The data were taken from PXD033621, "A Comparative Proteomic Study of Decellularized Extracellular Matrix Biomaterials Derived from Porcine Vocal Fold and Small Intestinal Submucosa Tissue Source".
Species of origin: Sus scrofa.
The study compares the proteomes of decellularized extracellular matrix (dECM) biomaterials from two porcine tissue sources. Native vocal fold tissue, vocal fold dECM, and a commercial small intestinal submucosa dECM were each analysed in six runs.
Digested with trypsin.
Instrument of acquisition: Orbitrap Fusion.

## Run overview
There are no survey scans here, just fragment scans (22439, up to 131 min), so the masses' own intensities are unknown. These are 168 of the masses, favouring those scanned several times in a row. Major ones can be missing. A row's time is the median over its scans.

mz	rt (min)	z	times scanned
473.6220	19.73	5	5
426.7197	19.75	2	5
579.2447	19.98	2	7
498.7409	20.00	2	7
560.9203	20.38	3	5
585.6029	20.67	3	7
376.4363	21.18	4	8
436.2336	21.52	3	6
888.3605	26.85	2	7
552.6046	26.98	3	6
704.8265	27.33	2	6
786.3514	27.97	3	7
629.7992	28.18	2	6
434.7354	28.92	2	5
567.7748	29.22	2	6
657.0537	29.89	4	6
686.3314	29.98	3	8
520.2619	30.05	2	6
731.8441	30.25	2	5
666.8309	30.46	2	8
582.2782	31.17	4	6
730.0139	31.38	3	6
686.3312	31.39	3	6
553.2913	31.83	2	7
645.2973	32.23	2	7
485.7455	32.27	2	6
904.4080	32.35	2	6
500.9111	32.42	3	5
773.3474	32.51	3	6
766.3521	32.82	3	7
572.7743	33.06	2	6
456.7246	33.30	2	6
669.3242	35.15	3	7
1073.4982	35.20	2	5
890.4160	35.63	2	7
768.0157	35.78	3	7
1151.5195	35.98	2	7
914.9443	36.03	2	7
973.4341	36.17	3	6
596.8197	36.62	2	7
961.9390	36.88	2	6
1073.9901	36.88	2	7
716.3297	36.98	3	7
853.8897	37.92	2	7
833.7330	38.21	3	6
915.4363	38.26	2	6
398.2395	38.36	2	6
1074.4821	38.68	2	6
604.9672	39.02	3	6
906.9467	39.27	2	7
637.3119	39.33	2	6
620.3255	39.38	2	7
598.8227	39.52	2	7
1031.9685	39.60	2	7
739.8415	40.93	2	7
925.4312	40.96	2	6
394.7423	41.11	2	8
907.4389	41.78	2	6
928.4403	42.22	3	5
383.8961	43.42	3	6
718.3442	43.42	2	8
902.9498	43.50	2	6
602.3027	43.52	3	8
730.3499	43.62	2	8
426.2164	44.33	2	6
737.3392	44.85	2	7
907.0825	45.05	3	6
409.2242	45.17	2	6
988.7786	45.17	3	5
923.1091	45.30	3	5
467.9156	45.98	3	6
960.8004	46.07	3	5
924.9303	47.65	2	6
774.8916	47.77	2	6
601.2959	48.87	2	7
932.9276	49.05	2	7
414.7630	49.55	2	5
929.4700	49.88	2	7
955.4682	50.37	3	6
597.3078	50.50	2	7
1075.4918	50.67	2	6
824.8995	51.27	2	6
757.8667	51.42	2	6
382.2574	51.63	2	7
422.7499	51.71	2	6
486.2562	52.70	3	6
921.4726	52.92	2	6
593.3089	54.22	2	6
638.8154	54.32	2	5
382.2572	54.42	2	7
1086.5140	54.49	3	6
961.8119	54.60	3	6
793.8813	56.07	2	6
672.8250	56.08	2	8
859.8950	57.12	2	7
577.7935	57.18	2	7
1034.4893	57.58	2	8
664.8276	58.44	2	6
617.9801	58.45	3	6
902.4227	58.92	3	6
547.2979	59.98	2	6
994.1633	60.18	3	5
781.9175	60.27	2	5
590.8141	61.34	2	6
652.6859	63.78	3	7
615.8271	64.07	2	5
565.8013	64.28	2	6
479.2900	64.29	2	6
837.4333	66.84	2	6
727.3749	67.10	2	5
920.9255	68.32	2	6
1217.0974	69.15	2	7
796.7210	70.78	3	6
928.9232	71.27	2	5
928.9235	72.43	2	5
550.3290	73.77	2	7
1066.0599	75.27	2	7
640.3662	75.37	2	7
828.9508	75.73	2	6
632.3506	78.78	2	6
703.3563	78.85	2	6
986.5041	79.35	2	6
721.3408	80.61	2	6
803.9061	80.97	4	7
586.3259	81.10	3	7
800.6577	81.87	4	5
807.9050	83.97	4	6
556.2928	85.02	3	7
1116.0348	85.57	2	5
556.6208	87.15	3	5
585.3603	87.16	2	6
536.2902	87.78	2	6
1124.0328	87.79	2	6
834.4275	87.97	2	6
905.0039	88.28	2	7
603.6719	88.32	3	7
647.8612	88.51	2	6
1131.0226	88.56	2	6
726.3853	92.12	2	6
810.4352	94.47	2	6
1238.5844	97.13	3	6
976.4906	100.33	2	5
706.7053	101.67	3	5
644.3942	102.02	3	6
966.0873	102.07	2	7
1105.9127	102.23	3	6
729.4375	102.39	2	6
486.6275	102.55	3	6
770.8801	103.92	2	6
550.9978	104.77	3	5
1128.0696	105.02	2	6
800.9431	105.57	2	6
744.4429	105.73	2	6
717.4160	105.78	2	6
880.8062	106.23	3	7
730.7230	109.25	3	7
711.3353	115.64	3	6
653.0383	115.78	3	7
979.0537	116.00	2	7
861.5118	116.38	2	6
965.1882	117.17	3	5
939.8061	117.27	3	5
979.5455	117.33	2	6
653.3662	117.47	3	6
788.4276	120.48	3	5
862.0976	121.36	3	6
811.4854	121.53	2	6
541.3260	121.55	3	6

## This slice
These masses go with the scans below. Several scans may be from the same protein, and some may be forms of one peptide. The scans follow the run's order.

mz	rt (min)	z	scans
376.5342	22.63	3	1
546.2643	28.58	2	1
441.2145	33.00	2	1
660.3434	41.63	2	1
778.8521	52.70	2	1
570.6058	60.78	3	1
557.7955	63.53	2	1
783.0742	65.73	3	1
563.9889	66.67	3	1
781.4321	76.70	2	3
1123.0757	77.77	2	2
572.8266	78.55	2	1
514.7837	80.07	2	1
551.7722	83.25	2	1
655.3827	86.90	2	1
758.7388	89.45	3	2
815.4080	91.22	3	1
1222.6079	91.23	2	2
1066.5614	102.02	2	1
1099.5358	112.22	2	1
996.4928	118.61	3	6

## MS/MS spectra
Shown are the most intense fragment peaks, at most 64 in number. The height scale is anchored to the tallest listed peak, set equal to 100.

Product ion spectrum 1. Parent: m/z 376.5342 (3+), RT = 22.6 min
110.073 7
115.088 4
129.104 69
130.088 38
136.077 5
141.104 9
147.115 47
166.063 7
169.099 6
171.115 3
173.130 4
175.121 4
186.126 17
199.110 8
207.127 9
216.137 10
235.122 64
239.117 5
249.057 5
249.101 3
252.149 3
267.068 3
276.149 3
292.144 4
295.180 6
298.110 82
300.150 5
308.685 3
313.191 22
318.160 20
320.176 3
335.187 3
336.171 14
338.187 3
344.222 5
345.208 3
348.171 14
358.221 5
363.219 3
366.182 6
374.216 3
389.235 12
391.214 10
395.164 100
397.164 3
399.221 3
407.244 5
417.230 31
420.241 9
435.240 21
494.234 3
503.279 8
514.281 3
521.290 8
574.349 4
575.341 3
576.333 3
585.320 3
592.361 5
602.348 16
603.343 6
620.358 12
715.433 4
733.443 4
Assignments: [(110.073, "immonium H"), (129.104, "y1-H2O"), (130.088, "y1-NH3"), (141.104, "b3-H2O^2"), (147.115, "y1"), (171.115, "b2"), (298.110, "y2"), (308.685, "b6-H2O^2"), (318.160, "PHT-H2O internal"), (320.176, "HTV-H2O internal"), (336.171, "PHT internal"), (338.187, "HTV internal"), (358.221, "b7-H2O^2"), (363.219, "KPH internal"), (395.164, "y3"), (420.241, "GKPH internal"), (435.240, "PHTV internal"), (494.234, "y4"), (715.433, "b7-H2O"), (733.443, "b7")]
Top candidate: IGKPHTVPC[+47.9847]K 0.90

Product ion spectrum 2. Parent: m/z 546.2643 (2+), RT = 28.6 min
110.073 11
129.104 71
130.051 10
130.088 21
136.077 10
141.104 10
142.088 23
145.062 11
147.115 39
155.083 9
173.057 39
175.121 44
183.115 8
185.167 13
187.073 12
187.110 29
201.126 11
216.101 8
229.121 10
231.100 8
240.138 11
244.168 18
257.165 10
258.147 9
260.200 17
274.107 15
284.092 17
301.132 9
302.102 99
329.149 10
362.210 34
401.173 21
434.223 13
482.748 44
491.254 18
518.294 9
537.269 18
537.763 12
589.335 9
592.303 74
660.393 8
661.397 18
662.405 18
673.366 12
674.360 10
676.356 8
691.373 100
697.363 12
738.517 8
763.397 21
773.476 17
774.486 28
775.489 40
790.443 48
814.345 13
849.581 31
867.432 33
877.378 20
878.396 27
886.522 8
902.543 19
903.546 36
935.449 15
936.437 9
Assignments: [(129.104, "y1-H2O"), (130.088, "y1-NH3"), (145.062, "a2"), (147.115, "y1"), (173.057, "b2"), (257.165, "y2-H2O"), (258.147, "y2-NH3"), (274.107, "a3"), (284.092, "b3-H2O"), (302.102, "b3"), (362.210, "y3"), (401.173, "b4"), (491.254, "y4"), (537.269, "parent-H2O^2"), (537.763, "parent-NH3^2"), (592.303, "y5"), (673.366, "y6-H2O"), (691.373, "y6"), (790.443, "y7")]
Top candidate: DGEVVTESQK 0.99

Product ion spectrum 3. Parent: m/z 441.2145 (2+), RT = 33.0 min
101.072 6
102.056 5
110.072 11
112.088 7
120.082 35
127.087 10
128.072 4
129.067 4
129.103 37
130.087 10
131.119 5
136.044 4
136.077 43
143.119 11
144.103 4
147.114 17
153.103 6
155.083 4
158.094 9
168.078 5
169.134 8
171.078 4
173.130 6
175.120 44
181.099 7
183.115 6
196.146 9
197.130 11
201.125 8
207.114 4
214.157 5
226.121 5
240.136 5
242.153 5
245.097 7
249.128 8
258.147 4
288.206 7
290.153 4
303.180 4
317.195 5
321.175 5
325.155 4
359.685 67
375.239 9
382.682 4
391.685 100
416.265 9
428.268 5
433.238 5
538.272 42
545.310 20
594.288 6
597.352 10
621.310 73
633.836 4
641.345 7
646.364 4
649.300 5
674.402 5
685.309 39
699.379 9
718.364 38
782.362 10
Assignments: [(112.088, "immonium R-NH3"), (158.094, "y1-NH3"), (169.134, "a2"), (175.120, "y1"), (197.130, "b2"), (288.206, "y2"), (359.685, "y6-CH4SO^2"), (375.239, "y3"), (382.682, "y6-H2O^2"), (391.685, "y6^2"), (538.272, "y4"), (621.310, "y5-CH4SO"), (685.309, "y5"), (718.364, "y6-CH4SO"), (782.362, "y6")]
Top candidate: VPM[+15.9949]M[+31.9898]SLR 0.90

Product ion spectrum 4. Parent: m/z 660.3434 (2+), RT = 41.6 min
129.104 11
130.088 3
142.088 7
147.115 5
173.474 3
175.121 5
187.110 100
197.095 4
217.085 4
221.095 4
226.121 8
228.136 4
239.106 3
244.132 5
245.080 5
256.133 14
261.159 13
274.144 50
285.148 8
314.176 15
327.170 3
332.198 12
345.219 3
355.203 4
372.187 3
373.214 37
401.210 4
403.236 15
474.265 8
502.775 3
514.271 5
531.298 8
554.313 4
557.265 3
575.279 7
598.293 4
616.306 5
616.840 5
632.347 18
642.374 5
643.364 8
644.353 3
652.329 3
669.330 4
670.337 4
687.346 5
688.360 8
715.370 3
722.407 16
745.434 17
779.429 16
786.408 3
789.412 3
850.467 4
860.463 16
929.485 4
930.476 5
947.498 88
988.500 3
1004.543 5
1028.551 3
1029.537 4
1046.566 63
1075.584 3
Assignments: [(129.104, "y1-H2O"), (130.088, "y1-NH3"), (147.115, "y1"), (187.110, "VS internal"), (244.132, "y2-NH3"), (256.133, "b2-H2O"), (261.159, "y2"), (274.144, "b2"), (332.198, "y3"), (345.219, "a3"), (355.203, "b3-H2O"), (373.214, "b3"), (403.236, "y4"), (514.271, "y5-NH3"), (531.298, "y5"), (557.265, "b5-H2O"), (575.279, "b5"), (616.840, "y11^2"), (632.347, "y6"), (688.360, "b6"), (745.434, "y7"), (789.412, "b7"), (860.463, "y8"), (929.485, "y9-H2O"), (930.476, "y9-NH3"), (947.498, "y9"), (988.500, "b9"), (1028.551, "y10-H2O"), (1029.537, "y10-NH3"), (1046.566, "y10")]
Top candidate: SK[+58.0055]VSDLTQAANK 0.75; alternatively something unlisted 0.25

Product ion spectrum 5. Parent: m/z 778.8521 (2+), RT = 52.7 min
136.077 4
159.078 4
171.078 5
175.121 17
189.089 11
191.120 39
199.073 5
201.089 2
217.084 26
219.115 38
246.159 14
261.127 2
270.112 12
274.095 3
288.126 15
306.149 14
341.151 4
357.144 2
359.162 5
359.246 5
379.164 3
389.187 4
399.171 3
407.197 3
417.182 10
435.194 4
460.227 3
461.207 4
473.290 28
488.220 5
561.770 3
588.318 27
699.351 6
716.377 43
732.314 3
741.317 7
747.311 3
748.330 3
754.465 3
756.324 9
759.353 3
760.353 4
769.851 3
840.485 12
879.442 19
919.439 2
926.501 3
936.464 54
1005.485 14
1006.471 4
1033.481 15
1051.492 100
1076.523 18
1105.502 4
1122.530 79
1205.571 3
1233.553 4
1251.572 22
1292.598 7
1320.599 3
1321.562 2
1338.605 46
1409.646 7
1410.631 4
Assignments: [(136.077, "immonium Y"), (159.078, "AS internal"), (175.121, "y1"), (189.089, "SE-CO internal"), (191.120, "a2"), (199.073, "SE-H2O internal"), (201.089, "EA internal"), (217.084, "SE internal"), (219.115, "b2"), (246.159, "y2"), (306.149, "b3"), (359.162, "ASEA internal"), (359.246, "y3"), (407.197, "a4"), (417.182, "b4-H2O"), (435.194, "b4"), (460.227, "y8-NH3^2"), (473.290, "y4"), (488.220, "b5-H2O"), (561.770, "y10^2"), (588.318, "y5"), (699.351, "y6-NH3"), (716.377, "y6"), (769.851, "parent-H2O^2"), (879.442, "y7"), (919.439, "y8-NH3"), (936.464, "y8"), (1033.481, "y9-H2O"), (1051.492, "y9"), (1105.502, "y10-NH3"), (1122.530, "y10"), (1233.553, "y11-H2O"), (1251.572, "y11"), (1320.599, "y12-H2O"), (1338.605, "y12"), (1409.646, "y13")]
Top candidate: FASEAS[+27.9949]GYQDNIAR 0.90

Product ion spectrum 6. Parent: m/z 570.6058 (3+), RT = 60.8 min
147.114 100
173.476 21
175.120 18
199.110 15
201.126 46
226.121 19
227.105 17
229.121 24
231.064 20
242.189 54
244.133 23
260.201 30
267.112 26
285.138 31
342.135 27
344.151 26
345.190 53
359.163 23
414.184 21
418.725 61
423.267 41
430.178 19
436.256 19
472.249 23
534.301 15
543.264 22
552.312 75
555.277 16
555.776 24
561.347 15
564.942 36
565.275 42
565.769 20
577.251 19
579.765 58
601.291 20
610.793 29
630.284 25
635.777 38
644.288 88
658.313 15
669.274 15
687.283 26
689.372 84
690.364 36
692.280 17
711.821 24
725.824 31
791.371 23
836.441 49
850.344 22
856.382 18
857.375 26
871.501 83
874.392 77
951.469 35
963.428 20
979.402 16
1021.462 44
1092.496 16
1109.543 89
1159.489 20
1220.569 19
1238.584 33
Assignments: [(147.114, "y1"), (201.126, "DL-CO internal"), (226.121, "b2-H2O"), (227.105, "b2-NH3"), (229.121, "DL internal"), (231.064, "DD internal"), (242.189, "y2-H2O"), (244.133, "b2"), (260.201, "y2"), (267.112, "HE internal"), (285.138, "FH internal"), (342.135, "b3-NH3"), (344.151, "DDL internal"), (345.190, "y5^2"), (359.163, "b3"), (414.184, "FHE internal"), (418.725, "y6^2"), (423.267, "y3"), (430.178, "HEY internal"), (472.249, "b4"), (534.301, "y4-H2O"), (543.264, "HEYL internal"), (552.312, "y4"), (555.277, "y9^2"), (564.942, "parent-NH3^3"), (565.275, "parent-NH3^3 isotope"), (577.251, "FHEY internal"), (579.765, "b10^2"), (601.291, "b5"), (610.793, "y10-H2O^2"), (635.777, "b11-NH3^2"), (644.288, "b11^2"), (658.313, "b6"), (689.372, "y5"), (725.824, "b12^2"), (791.371, "y13^2"), (836.441, "y6"), (856.382, "b8-H2O"), (874.392, "b8"), (951.469, "y7"), (1021.462, "b9"), (1109.543, "y9"), (1220.569, "y10-H2O"), (1238.584, "y10")]
Top candidate: KDDLEGTDFHEYLK 0.99

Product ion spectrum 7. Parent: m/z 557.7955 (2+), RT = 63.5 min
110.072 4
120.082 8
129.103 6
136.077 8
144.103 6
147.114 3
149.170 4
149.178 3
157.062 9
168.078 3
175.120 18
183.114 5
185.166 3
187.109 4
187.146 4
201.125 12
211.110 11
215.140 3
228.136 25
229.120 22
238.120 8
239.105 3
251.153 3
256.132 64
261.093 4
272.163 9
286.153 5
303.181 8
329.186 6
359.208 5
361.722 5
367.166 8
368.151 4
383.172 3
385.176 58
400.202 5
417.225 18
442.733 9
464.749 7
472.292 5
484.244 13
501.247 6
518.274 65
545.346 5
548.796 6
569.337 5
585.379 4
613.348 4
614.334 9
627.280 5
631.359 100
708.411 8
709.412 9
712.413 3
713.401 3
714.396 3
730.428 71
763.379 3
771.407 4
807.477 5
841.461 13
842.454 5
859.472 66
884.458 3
Assignments: [(157.062, "b1"), (175.120, "y1"), (187.146, "LT-CO internal"), (201.125, "VE-CO internal"), (211.110, "VE-H2O internal"), (215.140, "LT internal"), (228.136, "a2"), (229.120, "VE internal"), (238.120, "b2-H2O"), (239.105, "b2-NH3"), (256.132, "b2"), (286.153, "y2-NH3"), (303.181, "y2"), (329.186, "LTN internal"), (367.166, "b3-H2O"), (368.151, "b3-NH3"), (385.176, "b3"), (400.202, "y3-NH3"), (417.225, "y3"), (484.244, "b4"), (501.247, "y4-NH3"), (518.274, "y4"), (548.796, "parent-H2O^2"), (613.348, "y5-H2O"), (614.334, "y5-NH3"), (631.359, "y5"), (712.413, "y6-H2O"), (713.401, "y6-NH3"), (730.428, "y6"), (841.461, "y7-H2O"), (859.472, "y7")]
Top candidate: [+27.9949]-QVEVLTNQR 0.90

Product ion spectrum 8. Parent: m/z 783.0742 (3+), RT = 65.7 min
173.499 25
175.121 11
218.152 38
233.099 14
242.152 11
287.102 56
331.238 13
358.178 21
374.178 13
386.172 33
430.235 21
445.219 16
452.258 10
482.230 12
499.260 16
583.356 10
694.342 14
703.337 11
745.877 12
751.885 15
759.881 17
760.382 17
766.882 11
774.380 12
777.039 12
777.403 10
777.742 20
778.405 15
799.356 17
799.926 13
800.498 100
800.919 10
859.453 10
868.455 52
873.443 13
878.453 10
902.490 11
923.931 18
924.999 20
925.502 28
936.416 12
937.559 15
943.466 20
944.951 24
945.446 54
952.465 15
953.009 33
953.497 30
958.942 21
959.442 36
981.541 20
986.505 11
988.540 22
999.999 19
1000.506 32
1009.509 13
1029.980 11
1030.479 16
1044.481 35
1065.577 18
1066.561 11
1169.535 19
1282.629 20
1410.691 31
Assignments: [(218.152, "y2"), (242.152, "QI internal"), (287.102, "b3"), (331.238, "y3"), (358.178, "a4"), (386.172, "b4"), (482.230, "b5-NH3"), (499.260, "b5"), (583.356, "PTASLI internal"), (774.380, "b13^2"), (777.403, "parent-NH3^3"), (777.742, "parent-NH3^3 isotope"), (799.926, "y14^2"), (800.498, "y8"), (859.453, "y15-H2O^2"), (868.455, "y15^2"), (878.453, "b8"), (924.999, "y16^2"), (925.502, "y16^2 isotope"), (937.559, "y9"), (943.466, "b17-H2O^2"), (952.465, "b17^2"), (981.541, "y17^2"), (999.999, "b18-H2O^2"), (1000.506, "b18-H2O^2 isotope"), (1169.535, "b10"), (1282.629, "b11"), (1410.691, "b12")]
Top candidate: DGNVLLHEM[+31.9898]QIQHPTASLIAK 0.90

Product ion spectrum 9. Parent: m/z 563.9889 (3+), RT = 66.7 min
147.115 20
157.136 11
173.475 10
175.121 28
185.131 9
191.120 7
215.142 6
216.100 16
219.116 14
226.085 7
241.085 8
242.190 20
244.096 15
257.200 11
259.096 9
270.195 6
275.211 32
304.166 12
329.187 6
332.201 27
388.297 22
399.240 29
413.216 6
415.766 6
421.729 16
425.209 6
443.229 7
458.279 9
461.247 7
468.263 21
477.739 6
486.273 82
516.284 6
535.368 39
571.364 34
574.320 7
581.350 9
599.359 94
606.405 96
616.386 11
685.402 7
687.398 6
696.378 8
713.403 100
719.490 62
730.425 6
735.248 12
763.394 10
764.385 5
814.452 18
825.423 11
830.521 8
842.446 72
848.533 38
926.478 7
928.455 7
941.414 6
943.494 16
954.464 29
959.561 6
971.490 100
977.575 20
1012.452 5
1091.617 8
Assignments: [(147.115, "y1"), (157.136, "IA-CO internal"), (185.131, "IA internal"), (191.120, "b3-H2O^2"), (216.100, "NE-CO internal"), (219.116, "AF internal"), (226.085, "NE-H2O internal"), (241.085, "EE-H2O internal"), (242.190, "LK internal"), (244.096, "NE internal"), (257.200, "y2-H2O"), (259.096, "EE internal"), (270.195, "b2"), (275.211, "y2"), (332.201, "IAF internal"), (388.297, "y3"), (399.240, "b3"), (413.216, "b7-NH3^2"), (415.766, "y7-H2O^2"), (421.729, "b7^2"), (458.279, "a4"), (461.247, "EIAF internal"), (468.263, "b4-H2O"), (477.739, "b8-NH3^2"), (486.273, "b4"), (535.368, "y4"), (571.364, "a5"), (581.350, "b5-H2O"), (599.359, "b5"), (606.405, "y5"), (685.402, "a6"), (696.378, "b6-NH3"), (713.403, "b6"), (719.490, "y6"), (814.452, "a7"), (825.423, "b7-NH3"), (830.521, "y7-H2O"), (842.446, "b7"), (848.533, "y7"), (943.494, "a8"), (954.464, "b8-NH3"), (959.561, "y8-H2O"), (971.490, "b8"), (977.575, "y8"), (1091.617, "y9")]
Top candidate: RIESLNEEIAFLKK 0.99

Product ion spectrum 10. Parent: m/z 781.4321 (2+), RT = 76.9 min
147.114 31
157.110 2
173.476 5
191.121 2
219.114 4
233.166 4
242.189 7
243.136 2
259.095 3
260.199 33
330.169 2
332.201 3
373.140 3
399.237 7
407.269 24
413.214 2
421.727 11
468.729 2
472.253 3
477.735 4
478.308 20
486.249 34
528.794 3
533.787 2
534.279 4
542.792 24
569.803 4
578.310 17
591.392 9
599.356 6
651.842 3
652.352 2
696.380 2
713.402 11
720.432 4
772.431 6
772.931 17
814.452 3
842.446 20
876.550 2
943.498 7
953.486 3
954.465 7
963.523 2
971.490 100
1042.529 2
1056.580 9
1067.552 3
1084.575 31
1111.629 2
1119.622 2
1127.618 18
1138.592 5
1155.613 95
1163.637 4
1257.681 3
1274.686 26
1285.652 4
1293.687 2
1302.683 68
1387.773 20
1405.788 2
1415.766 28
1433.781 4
Compared with scan 9, the neutral mass is about 128.10 Da lighter. The peaks in common include that scan's b3, b5, b6, b7, b7^2, b8 and y1. Moved by the same mass: that scan's y3 to 260.199 (y2 here), y4 to 407.269 (y3 here), y5 to 478.308 (y4 here), y6 to 591.392 (y5 here), y7 to 720.432 (y6 here).
Assignments: [(147.114, "y1"), (191.121, "AF-CO internal"), (219.114, "AF internal"), (242.189, "y2-H2O"), (243.136, "IE internal"), (259.095, "EE internal"), (260.199, "y2"), (330.169, "IES internal"), (332.201, "IAF internal"), (373.140, "NEE internal"), (399.237, "b3"), (407.269, "y3"), (413.214, "b7-NH3^2"), (421.727, "b7^2"), (477.735, "b8-NH3^2"), (478.308, "y4"), (486.249, "b8^2"), (533.787, "b9-H2O^2"), (534.279, "b9-NH3^2"), (542.792, "b9^2"), (578.310, "b10^2"), (591.392, "y5"), (599.356, "b5"), (651.842, "b11^2"), (696.380, "b6-NH3"), (713.402, "b6"), (720.432, "y6"), (772.431, "parent-H2O^2"), (772.931, "parent-NH3^2"), (814.452, "a7"), (842.446, "b7"), (943.498, "a8"), (953.486, "b8-H2O"), (954.465, "b8-NH3"), (963.523, "y8"), (971.490, "b8"), (1056.580, "a9"), (1067.552, "b9-NH3"), (1084.575, "b9"), (1127.618, "a10"), (1138.592, "b10-NH3"), (1155.613, "b10"), (1163.637, "y10"), (1274.686, "y11-H2O"), (1285.652, "b11-NH3"), (1302.683, "b11"), (1387.773, "y12-H2O"), (1415.766, "b12")]
Top candidate: RIESLNEEIAFLK 0.99

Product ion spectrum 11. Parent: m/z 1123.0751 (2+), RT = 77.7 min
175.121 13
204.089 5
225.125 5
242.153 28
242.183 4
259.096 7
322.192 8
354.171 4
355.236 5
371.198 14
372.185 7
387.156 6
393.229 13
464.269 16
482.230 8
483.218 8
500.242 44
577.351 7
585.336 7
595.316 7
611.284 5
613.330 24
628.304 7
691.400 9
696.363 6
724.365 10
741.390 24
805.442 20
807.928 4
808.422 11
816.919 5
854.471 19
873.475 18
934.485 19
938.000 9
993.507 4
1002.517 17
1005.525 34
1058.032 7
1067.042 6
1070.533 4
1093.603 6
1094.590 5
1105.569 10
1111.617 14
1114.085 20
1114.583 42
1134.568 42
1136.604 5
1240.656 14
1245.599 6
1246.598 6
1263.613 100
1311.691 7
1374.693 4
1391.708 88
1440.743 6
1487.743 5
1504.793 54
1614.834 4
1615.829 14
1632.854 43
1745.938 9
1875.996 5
Assignments: [(175.121, "y1"), (225.125, "b2-NH3"), (242.153, "b2"), (259.096, "EE internal"), (322.192, "y2"), (354.171, "b3-NH3"), (355.236, "IQL internal"), (371.198, "b3"), (372.185, "EEI internal"), (387.156, "QEE internal"), (393.229, "y3"), (464.269, "y4"), (482.230, "b4-H2O"), (483.218, "b4-NH3"), (500.242, "b4"), (577.351, "y5"), (585.336, "a5"), (595.316, "b5-H2O"), (613.330, "b5"), (691.400, "y6"), (696.363, "y12^2"), (724.365, "b6-NH3"), (741.390, "b6"), (805.442, "y7"), (807.928, "y14-H2O^2"), (808.422, "y14-NH3^2"), (854.471, "b7"), (873.475, "y15^2"), (934.485, "y8"), (938.000, "y16^2"), (993.507, "y17-H2O^2"), (1002.517, "y17^2"), (1005.525, "y9"), (1058.032, "y18-NH3^2"), (1093.603, "b9-H2O"), (1094.590, "b9-NH3"), (1111.617, "b9"), (1114.085, "parent-H2O^2"), (1114.583, "parent-NH3^2"), (1134.568, "y10"), (1240.656, "b10"), (1245.599, "y11-H2O"), (1246.598, "y11-NH3"), (1263.613, "y11"), (1311.691, "b11"), (1374.693, "y12-NH3"), (1391.708, "y12"), (1440.743, "b12"), (1504.793, "y13"), (1614.834, "y14-H2O"), (1615.829, "y14-NH3"), (1632.854, "y14"), (1745.938, "y15")]
Top candidate: LQEEIQLKEEAENNLAAFR 0.99

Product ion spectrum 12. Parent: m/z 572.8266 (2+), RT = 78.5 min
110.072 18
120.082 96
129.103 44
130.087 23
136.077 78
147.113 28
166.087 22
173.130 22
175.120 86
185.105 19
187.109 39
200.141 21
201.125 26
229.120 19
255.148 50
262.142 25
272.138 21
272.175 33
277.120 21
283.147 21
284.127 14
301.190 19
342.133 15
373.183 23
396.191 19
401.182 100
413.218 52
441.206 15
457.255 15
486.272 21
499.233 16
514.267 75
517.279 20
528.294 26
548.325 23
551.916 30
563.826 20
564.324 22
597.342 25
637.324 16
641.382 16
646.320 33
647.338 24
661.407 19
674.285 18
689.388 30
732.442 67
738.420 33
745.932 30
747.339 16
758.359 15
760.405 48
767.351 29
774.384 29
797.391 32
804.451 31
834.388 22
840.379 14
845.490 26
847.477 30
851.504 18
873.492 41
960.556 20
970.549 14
Assignments: [(136.077, "immonium Y"), (175.120, "y1"), (185.105, "b1"), (255.148, "y2-NH3"), (272.175, "y2"), (396.191, "b3-NH3"), (413.218, "b3"), (548.325, "y4"), (563.826, "parent-H2O^2"), (564.324, "parent-NH3^2"), (597.342, "b5"), (661.407, "y5"), (732.442, "y6"), (760.405, "b6"), (845.490, "a7"), (847.477, "y7"), (873.492, "b7"), (960.556, "y8"), (970.549, "b8")]
Top candidate: [+27.9949]-RIDALYLPR 0.85; alternatively something unlisted 0.15

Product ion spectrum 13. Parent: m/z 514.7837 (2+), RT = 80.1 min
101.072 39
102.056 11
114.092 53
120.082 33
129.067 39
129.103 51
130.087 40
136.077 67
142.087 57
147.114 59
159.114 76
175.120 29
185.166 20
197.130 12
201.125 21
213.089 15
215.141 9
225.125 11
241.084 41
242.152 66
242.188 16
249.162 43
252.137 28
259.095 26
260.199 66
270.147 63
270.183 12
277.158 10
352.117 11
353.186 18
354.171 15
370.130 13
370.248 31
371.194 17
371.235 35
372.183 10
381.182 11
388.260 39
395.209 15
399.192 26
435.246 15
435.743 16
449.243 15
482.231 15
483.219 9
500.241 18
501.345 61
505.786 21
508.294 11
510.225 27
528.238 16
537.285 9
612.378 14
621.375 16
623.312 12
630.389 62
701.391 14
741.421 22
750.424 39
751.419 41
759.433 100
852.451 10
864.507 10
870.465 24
Assignments: [(101.072, "immonium Q"), (102.056, "immonium E"), (114.092, "a1"), (129.103, "y1-H2O"), (130.087, "y1-NH3"), (142.087, "b1"), (147.114, "y1"), (241.084, "EE-H2O internal"), (242.152, "a2"), (242.188, "y2-H2O"), (252.137, "b2-H2O"), (259.095, "EE internal"), (260.199, "y2"), (270.147, "b2"), (354.171, "EEI-H2O internal"), (370.248, "y3-H2O"), (371.194, "a3"), (371.235, "y3-NH3"), (372.183, "EEI internal"), (381.182, "b3-H2O"), (388.260, "y3"), (399.192, "b3"), (435.246, "y7-H2O^2"), (500.241, "a4"), (501.345, "y4"), (505.786, "parent-H2O^2"), (510.225, "b4-H2O"), (528.238, "b4"), (612.378, "y5-H2O"), (623.312, "b5-H2O"), (630.389, "y5"), (741.421, "y6-H2O"), (759.433, "y6"), (870.465, "y7-NH3")]
Top candidate: [+27.9949]-LQEEIQLK 0.90

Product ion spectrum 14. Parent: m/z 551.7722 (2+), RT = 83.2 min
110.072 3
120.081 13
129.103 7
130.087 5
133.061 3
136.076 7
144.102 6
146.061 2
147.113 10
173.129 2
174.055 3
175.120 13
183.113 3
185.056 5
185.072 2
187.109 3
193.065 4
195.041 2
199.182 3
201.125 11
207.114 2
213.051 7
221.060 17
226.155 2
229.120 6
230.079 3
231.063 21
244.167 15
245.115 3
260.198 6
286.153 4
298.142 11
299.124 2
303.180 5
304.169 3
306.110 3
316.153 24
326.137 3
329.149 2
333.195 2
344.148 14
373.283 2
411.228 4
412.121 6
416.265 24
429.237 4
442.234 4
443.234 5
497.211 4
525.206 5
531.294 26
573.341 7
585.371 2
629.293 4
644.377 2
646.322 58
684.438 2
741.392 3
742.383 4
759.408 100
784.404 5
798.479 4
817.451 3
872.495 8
Assignments: [(175.120, "y1"), (201.125, "N[+0.9840]L-CO internal"), (213.051, "b2-H2O"), (229.120, "N[+0.9840]L internal"), (231.063, "b2"), (286.153, "y2-NH3"), (303.180, "y2"), (316.153, "a3"), (326.137, "b3-H2O"), (344.148, "b3"), (416.265, "y3"), (531.294, "y4"), (629.293, "y5-NH3"), (646.322, "y5"), (741.392, "y6-H2O"), (742.383, "y6-NH3"), (759.408, "y6"), (872.495, "y7")]
Top candidate: DN[+0.9840]LLDDLQR 0.98

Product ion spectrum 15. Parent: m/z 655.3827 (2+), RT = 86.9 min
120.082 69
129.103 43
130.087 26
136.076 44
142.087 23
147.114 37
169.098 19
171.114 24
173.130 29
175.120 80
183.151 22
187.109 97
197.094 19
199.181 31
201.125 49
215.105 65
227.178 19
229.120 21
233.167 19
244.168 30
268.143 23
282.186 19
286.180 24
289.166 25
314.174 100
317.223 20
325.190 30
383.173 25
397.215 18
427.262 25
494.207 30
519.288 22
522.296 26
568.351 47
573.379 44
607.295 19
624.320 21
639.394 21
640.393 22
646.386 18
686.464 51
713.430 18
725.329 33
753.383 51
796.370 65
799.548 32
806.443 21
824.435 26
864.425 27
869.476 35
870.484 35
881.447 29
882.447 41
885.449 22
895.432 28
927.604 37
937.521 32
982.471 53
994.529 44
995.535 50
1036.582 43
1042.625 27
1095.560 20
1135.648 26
Assignments: [(175.120, "y1"), (268.143, "b2"), (383.173, "b3"), (494.207, "b4-NH3"), (573.379, "y5"), (607.295, "b5-NH3"), (624.320, "b5"), (646.386, "parent-H2O^2"), (686.464, "y6"), (799.548, "y7"), (824.435, "b7"), (927.604, "y8"), (937.521, "b8"), (1036.582, "b9"), (1042.625, "y9"), (1135.648, "b10")]
Top candidate: [-17.0265]-QRDQLLSLVVR 0.99

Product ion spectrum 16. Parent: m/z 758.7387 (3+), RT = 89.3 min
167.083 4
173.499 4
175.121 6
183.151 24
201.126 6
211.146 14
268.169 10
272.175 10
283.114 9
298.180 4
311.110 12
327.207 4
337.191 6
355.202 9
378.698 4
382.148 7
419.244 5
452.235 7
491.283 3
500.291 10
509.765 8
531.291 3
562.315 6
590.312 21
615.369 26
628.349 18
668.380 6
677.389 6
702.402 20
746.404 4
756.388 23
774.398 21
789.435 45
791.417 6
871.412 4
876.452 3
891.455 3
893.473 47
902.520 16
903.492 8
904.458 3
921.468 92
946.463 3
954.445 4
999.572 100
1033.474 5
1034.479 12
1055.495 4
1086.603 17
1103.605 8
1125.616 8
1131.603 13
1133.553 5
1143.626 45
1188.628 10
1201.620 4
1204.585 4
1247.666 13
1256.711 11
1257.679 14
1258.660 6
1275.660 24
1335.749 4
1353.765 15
Assignments: [(175.121, "y1"), (183.151, "PL-CO internal"), (201.126, "LS internal"), (211.146, "PL internal"), (268.169, "PLG internal"), (272.175, "y2"), (298.180, "SPL internal"), (355.202, "PLGS internal"), (378.698, "b8-H2O^2"), (419.244, "y3"), (452.235, "b9-H2O^2"), (491.283, "y9-H2O^2"), (500.291, "y9^2"), (509.765, "b10^2"), (562.315, "a6"), (590.312, "b6"), (615.369, "y5"), (668.380, "y13-H2O^2"), (677.389, "y13^2"), (702.402, "y6"), (746.404, "a8"), (756.388, "b8-H2O"), (774.398, "b8"), (789.435, "y7"), (893.473, "a9"), (902.520, "y8"), (921.468, "b9"), (999.572, "y9"), (1086.603, "y10"), (1103.605, "a11"), (1125.616, "y11-H2O"), (1131.603, "b11"), (1143.626, "y11"), (1188.628, "b12"), (1247.666, "a13"), (1256.711, "y12"), (1275.660, "b13"), (1335.749, "y13-H2O"), (1353.765, "y13")]
Top candidate: RTFGGAPSFPLGSPLSSPVFPR 0.99

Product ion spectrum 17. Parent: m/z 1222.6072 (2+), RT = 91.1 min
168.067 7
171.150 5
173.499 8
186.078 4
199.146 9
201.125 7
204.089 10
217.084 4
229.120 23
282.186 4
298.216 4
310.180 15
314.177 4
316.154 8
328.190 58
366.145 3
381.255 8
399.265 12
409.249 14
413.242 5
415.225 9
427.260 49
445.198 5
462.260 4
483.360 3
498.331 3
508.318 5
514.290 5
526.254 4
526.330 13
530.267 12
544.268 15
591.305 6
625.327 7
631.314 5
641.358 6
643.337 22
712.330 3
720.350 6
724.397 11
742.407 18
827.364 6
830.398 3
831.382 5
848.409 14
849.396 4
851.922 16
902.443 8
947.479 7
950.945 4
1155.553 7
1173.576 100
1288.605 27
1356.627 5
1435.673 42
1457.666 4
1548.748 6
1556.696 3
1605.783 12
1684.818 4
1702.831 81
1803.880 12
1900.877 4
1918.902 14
Assignments: [(171.150, "VV-CO internal"), (199.146, "VV internal"), (201.125, "a2"), (217.084, "DT internal"), (229.120, "b2"), (298.216, "VVV internal"), (310.180, "b3-H2O"), (314.177, "VVD internal"), (316.154, "VDT internal"), (328.190, "b3"), (399.265, "a4"), (409.249, "b4-H2O"), (413.242, "VVVD internal"), (415.225, "VVDT internal"), (427.260, "b4"), (445.198, "EDTV internal"), (462.260, "y4"), (498.331, "a5"), (508.318, "b5-H2O"), (526.330, "b5"), (530.267, "PGIFD internal"), (591.305, "y5"), (641.358, "b6"), (720.350, "y6"), (724.397, "b7-H2O"), (742.407, "b7"), (830.398, "y7-H2O"), (831.382, "y7-NH3"), (848.409, "y7"), (851.922, "y15^2"), (902.443, "y16^2"), (947.479, "y8"), (1173.576, "y10"), (1288.605, "y11"), (1435.673, "y12"), (1548.748, "y13"), (1605.783, "y14"), (1684.818, "y15-H2O"), (1702.831, "y15"), (1803.880, "y16"), (1918.902, "y17")]
Top candidate: EVVVVDTPGIFDPEVQEEDTVK 0.99

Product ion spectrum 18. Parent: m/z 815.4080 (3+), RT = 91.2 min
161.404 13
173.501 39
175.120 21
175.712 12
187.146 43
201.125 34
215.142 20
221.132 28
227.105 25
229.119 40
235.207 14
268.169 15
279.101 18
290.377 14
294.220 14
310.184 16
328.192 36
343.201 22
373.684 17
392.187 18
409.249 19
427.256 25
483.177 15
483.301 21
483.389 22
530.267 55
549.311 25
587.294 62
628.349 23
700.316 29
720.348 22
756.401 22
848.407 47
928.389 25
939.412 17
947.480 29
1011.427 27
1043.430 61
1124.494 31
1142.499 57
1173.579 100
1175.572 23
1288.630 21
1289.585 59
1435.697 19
Same neutral mass as scan 17, in a different charge state and at about the same time. Recurring here: scan 17's b3, b4, y6, y7, y8, y10, y11 and y12.
Assignments: [(201.125, "a2"), (229.119, "b2"), (268.169, "PGI internal"), (310.184, "b3-H2O"), (328.192, "b3"), (409.249, "b4-H2O"), (427.256, "b4"), (530.267, "PGIFD internal"), (587.294, "y10^2"), (720.348, "y6"), (848.407, "y7"), (947.480, "y8"), (1173.579, "y10"), (1288.630, "y11"), (1435.697, "y12")]
Top candidate: EVVVVDTPGIFDPEVQEEDTVK 0.90

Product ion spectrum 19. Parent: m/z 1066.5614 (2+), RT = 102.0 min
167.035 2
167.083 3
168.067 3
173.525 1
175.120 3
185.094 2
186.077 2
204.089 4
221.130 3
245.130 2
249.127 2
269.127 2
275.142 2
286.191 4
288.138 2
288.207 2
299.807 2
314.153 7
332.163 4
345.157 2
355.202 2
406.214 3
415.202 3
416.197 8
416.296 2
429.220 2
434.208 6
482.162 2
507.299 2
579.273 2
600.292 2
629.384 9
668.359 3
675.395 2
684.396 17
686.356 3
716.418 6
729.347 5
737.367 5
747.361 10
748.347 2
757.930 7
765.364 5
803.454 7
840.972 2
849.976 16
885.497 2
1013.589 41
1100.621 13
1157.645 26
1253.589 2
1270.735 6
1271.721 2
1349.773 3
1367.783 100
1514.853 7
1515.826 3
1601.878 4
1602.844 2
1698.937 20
Assignments: [(167.083, "PS-H2O internal"), (185.094, "PS internal"), (221.130, "a2"), (245.130, "FP internal"), (249.127, "b2"), (286.191, "y2"), (288.138, "b3-H2O"), (314.153, "PSF-H2O internal"), (332.163, "PSF internal"), (345.157, "b4-H2O"), (355.202, "PLGS internal"), (406.214, "a5"), (416.197, "b5-H2O"), (429.220, "PSFP internal"), (434.208, "b5"), (629.384, "y5"), (675.395, "y13-H2O^2"), (684.396, "y13^2"), (716.418, "y6"), (737.367, "a8"), (747.361, "b8-H2O"), (757.930, "y14^2"), (765.364, "b8"), (803.454, "y7"), (840.972, "y16-H2O^2"), (849.976, "y16^2"), (885.497, "y17^2"), (1013.589, "y9"), (1100.621, "y10"), (1157.645, "y11"), (1270.735, "y12"), (1349.773, "y13-H2O"), (1367.783, "y13"), (1514.853, "y14"), (1601.878, "y15"), (1698.937, "y16")]
Top candidate: TFGGAPSFPLGSPLSSPVFPR[+14.0157] 0.75; alternatively something unlisted 0.25

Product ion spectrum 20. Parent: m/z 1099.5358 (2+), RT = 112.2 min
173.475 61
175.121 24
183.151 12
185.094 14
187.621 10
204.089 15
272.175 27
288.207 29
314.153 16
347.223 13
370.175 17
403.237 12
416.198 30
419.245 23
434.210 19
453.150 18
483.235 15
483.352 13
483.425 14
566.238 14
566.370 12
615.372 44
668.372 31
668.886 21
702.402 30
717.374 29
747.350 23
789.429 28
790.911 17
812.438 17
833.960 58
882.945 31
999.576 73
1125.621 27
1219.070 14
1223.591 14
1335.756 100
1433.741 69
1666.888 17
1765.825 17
Against scan 16, the neutral mass is about 76.14 Da lighter. Recurring here: that scan's y1, y2, y3, y5, y6, y7 and y9.
Assignments: [(175.121, "y1"), (185.094, "PS internal"), (272.175, "y2"), (416.198, "b5-H2O"), (419.245, "y3"), (434.210, "b5"), (615.372, "y5"), (702.402, "y6"), (717.374, "y13^2"), (747.350, "b8-H2O"), (789.429, "y7"), (790.911, "y14^2"), (833.960, "y16-H3PO4^2"), (882.945, "y16^2"), (999.576, "y9"), (1125.621, "y11-H3PO4"), (1223.591, "y11"), (1335.756, "y13-H3PO4"), (1433.741, "y13")]
Top candidate: TFGGAPSFPLGS[+79.9663]PLSSPVFPR 0.98

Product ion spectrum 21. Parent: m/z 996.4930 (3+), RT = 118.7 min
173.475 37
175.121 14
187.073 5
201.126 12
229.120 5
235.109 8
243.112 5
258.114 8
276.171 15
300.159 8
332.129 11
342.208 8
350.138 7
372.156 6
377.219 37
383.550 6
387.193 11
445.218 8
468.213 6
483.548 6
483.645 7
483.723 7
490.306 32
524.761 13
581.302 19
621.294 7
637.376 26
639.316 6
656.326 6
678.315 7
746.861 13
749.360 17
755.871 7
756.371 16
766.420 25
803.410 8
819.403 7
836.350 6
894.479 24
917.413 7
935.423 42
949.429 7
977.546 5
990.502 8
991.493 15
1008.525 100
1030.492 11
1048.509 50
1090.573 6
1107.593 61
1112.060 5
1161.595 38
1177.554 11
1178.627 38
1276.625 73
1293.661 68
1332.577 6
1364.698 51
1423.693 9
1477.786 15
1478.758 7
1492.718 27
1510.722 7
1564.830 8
Assignments: [(175.121, "y1"), (187.073, "GE internal"), (201.126, "SL internal"), (229.120, "LD internal"), (235.109, "FS internal"), (243.112, "NQ internal"), (258.114, "QE internal"), (276.171, "y2"), (300.159, "GEL internal"), (332.129, "DFS-H2O internal"), (342.208, "LLD internal"), (350.138, "DFS internal"), (372.156, "NQE internal"), (377.219, "y3"), (387.193, "SLAD internal"), (490.306, "y4"), (581.302, "y10-NH3^2"), (621.294, "b6"), (637.376, "y5"), (678.315, "b7"), (749.360, "b8"), (766.420, "y6"), (894.479, "y7"), (917.413, "b10-H2O"), (935.423, "b10"), (990.502, "parent-H2O^3"), (991.493, "y8-NH3"), (1008.525, "y8"), (1030.492, "b11-H2O"), (1048.509, "b11"), (1090.573, "y9-NH3"), (1107.593, "y9"), (1161.595, "b12"), (1178.627, "y10"), (1276.625, "b13"), (1293.661, "y11"), (1364.698, "y12"), (1423.693, "b14"), (1477.786, "y13"), (1492.718, "b15-H2O"), (1510.722, "b15"), (1564.830, "y14")]
Top candidate: VPSSSYGAGELLDFSLADAVNQEFLTTR 0.90; alternatively PVSSSYGAGELLDFSLADAVNQEFLTTR 0.05

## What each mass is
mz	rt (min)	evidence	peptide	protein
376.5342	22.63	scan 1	IGKPHTVPC[+47.9847]K	RPS2
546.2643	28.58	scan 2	DGEVVTESQK	a variant or close relative of DES
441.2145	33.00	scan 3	VPM[+15.9949]M[+31.9898]SLR	Serpin A3-8 (A0A4X1SFV1)
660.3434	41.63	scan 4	SK[+58.0055]VSDLTQAANK (uncertain)	DES, if the peptide is right
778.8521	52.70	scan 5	FASEAS[+27.9949]GYQDNIAR	DES
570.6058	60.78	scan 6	KDDLEGTDFHEYLK	GIMAP4
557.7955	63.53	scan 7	[+27.9949]-QVEVLTNQR	DES
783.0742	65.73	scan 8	DGNVLLHEM[+31.9898]QIQHPTASLIAK	CCT6A
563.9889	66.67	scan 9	RIESLNEEIAFLKK	DES
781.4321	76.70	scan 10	RIESLNEEIAFLK	DES
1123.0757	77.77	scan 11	LQEEIQLKEEAENNLAAFR	DES
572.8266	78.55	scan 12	[+27.9949]-RIDALYLPR	Serpin A3-8 (A0A4X1SFV1)
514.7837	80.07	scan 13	[+27.9949]-LQEEIQLK	DES
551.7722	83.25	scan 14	DN[+0.9840]LLDDLQR	DES
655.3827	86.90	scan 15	[-17.0265]-QRDQLLSLVVR	GIMAP4
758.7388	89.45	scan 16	RTFGGAPSFPLGSPLSSPVFPR	DES
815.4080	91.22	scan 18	EVVVVDTPGIFDPEVQEEDTVK	GIMAP4
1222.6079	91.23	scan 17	EVVVVDTPGIFDPEVQEEDTVK	GIMAP4
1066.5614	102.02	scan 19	TFGGAPSFPLGSPLSSPVFPR[+14.0157] (uncertain)	DES, if the peptide is right
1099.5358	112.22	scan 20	TFGGAPSFPLGS[+79.9663]PLSSPVFPR	DES
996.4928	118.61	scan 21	VPSSSYGAGELLDFSLADAVNQEFLTTR	DES

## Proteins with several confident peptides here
- Scans 2, 5, 7, 9, 10, 11, 13, 14, 16, 20 and 21: 11 peptides of Desmin (DES, P02540) or of its close relatives. Scans 4 and 19 may belong here too.
- Scans 3 and 12: 2 peptides of Serpin A3-8 (LOC396685, A0A4X1SFV1). These scans cover residues 244-250 and 310-318 of its 423 residues.
- Scans 6, 15, 17 and 18: 3 peptides of GTPase, IMAP family member 4 (GIMAP4, A0A8D0I2N2). These scans cover residues 79-100, 155-168 and 200-210 of its 322 residues.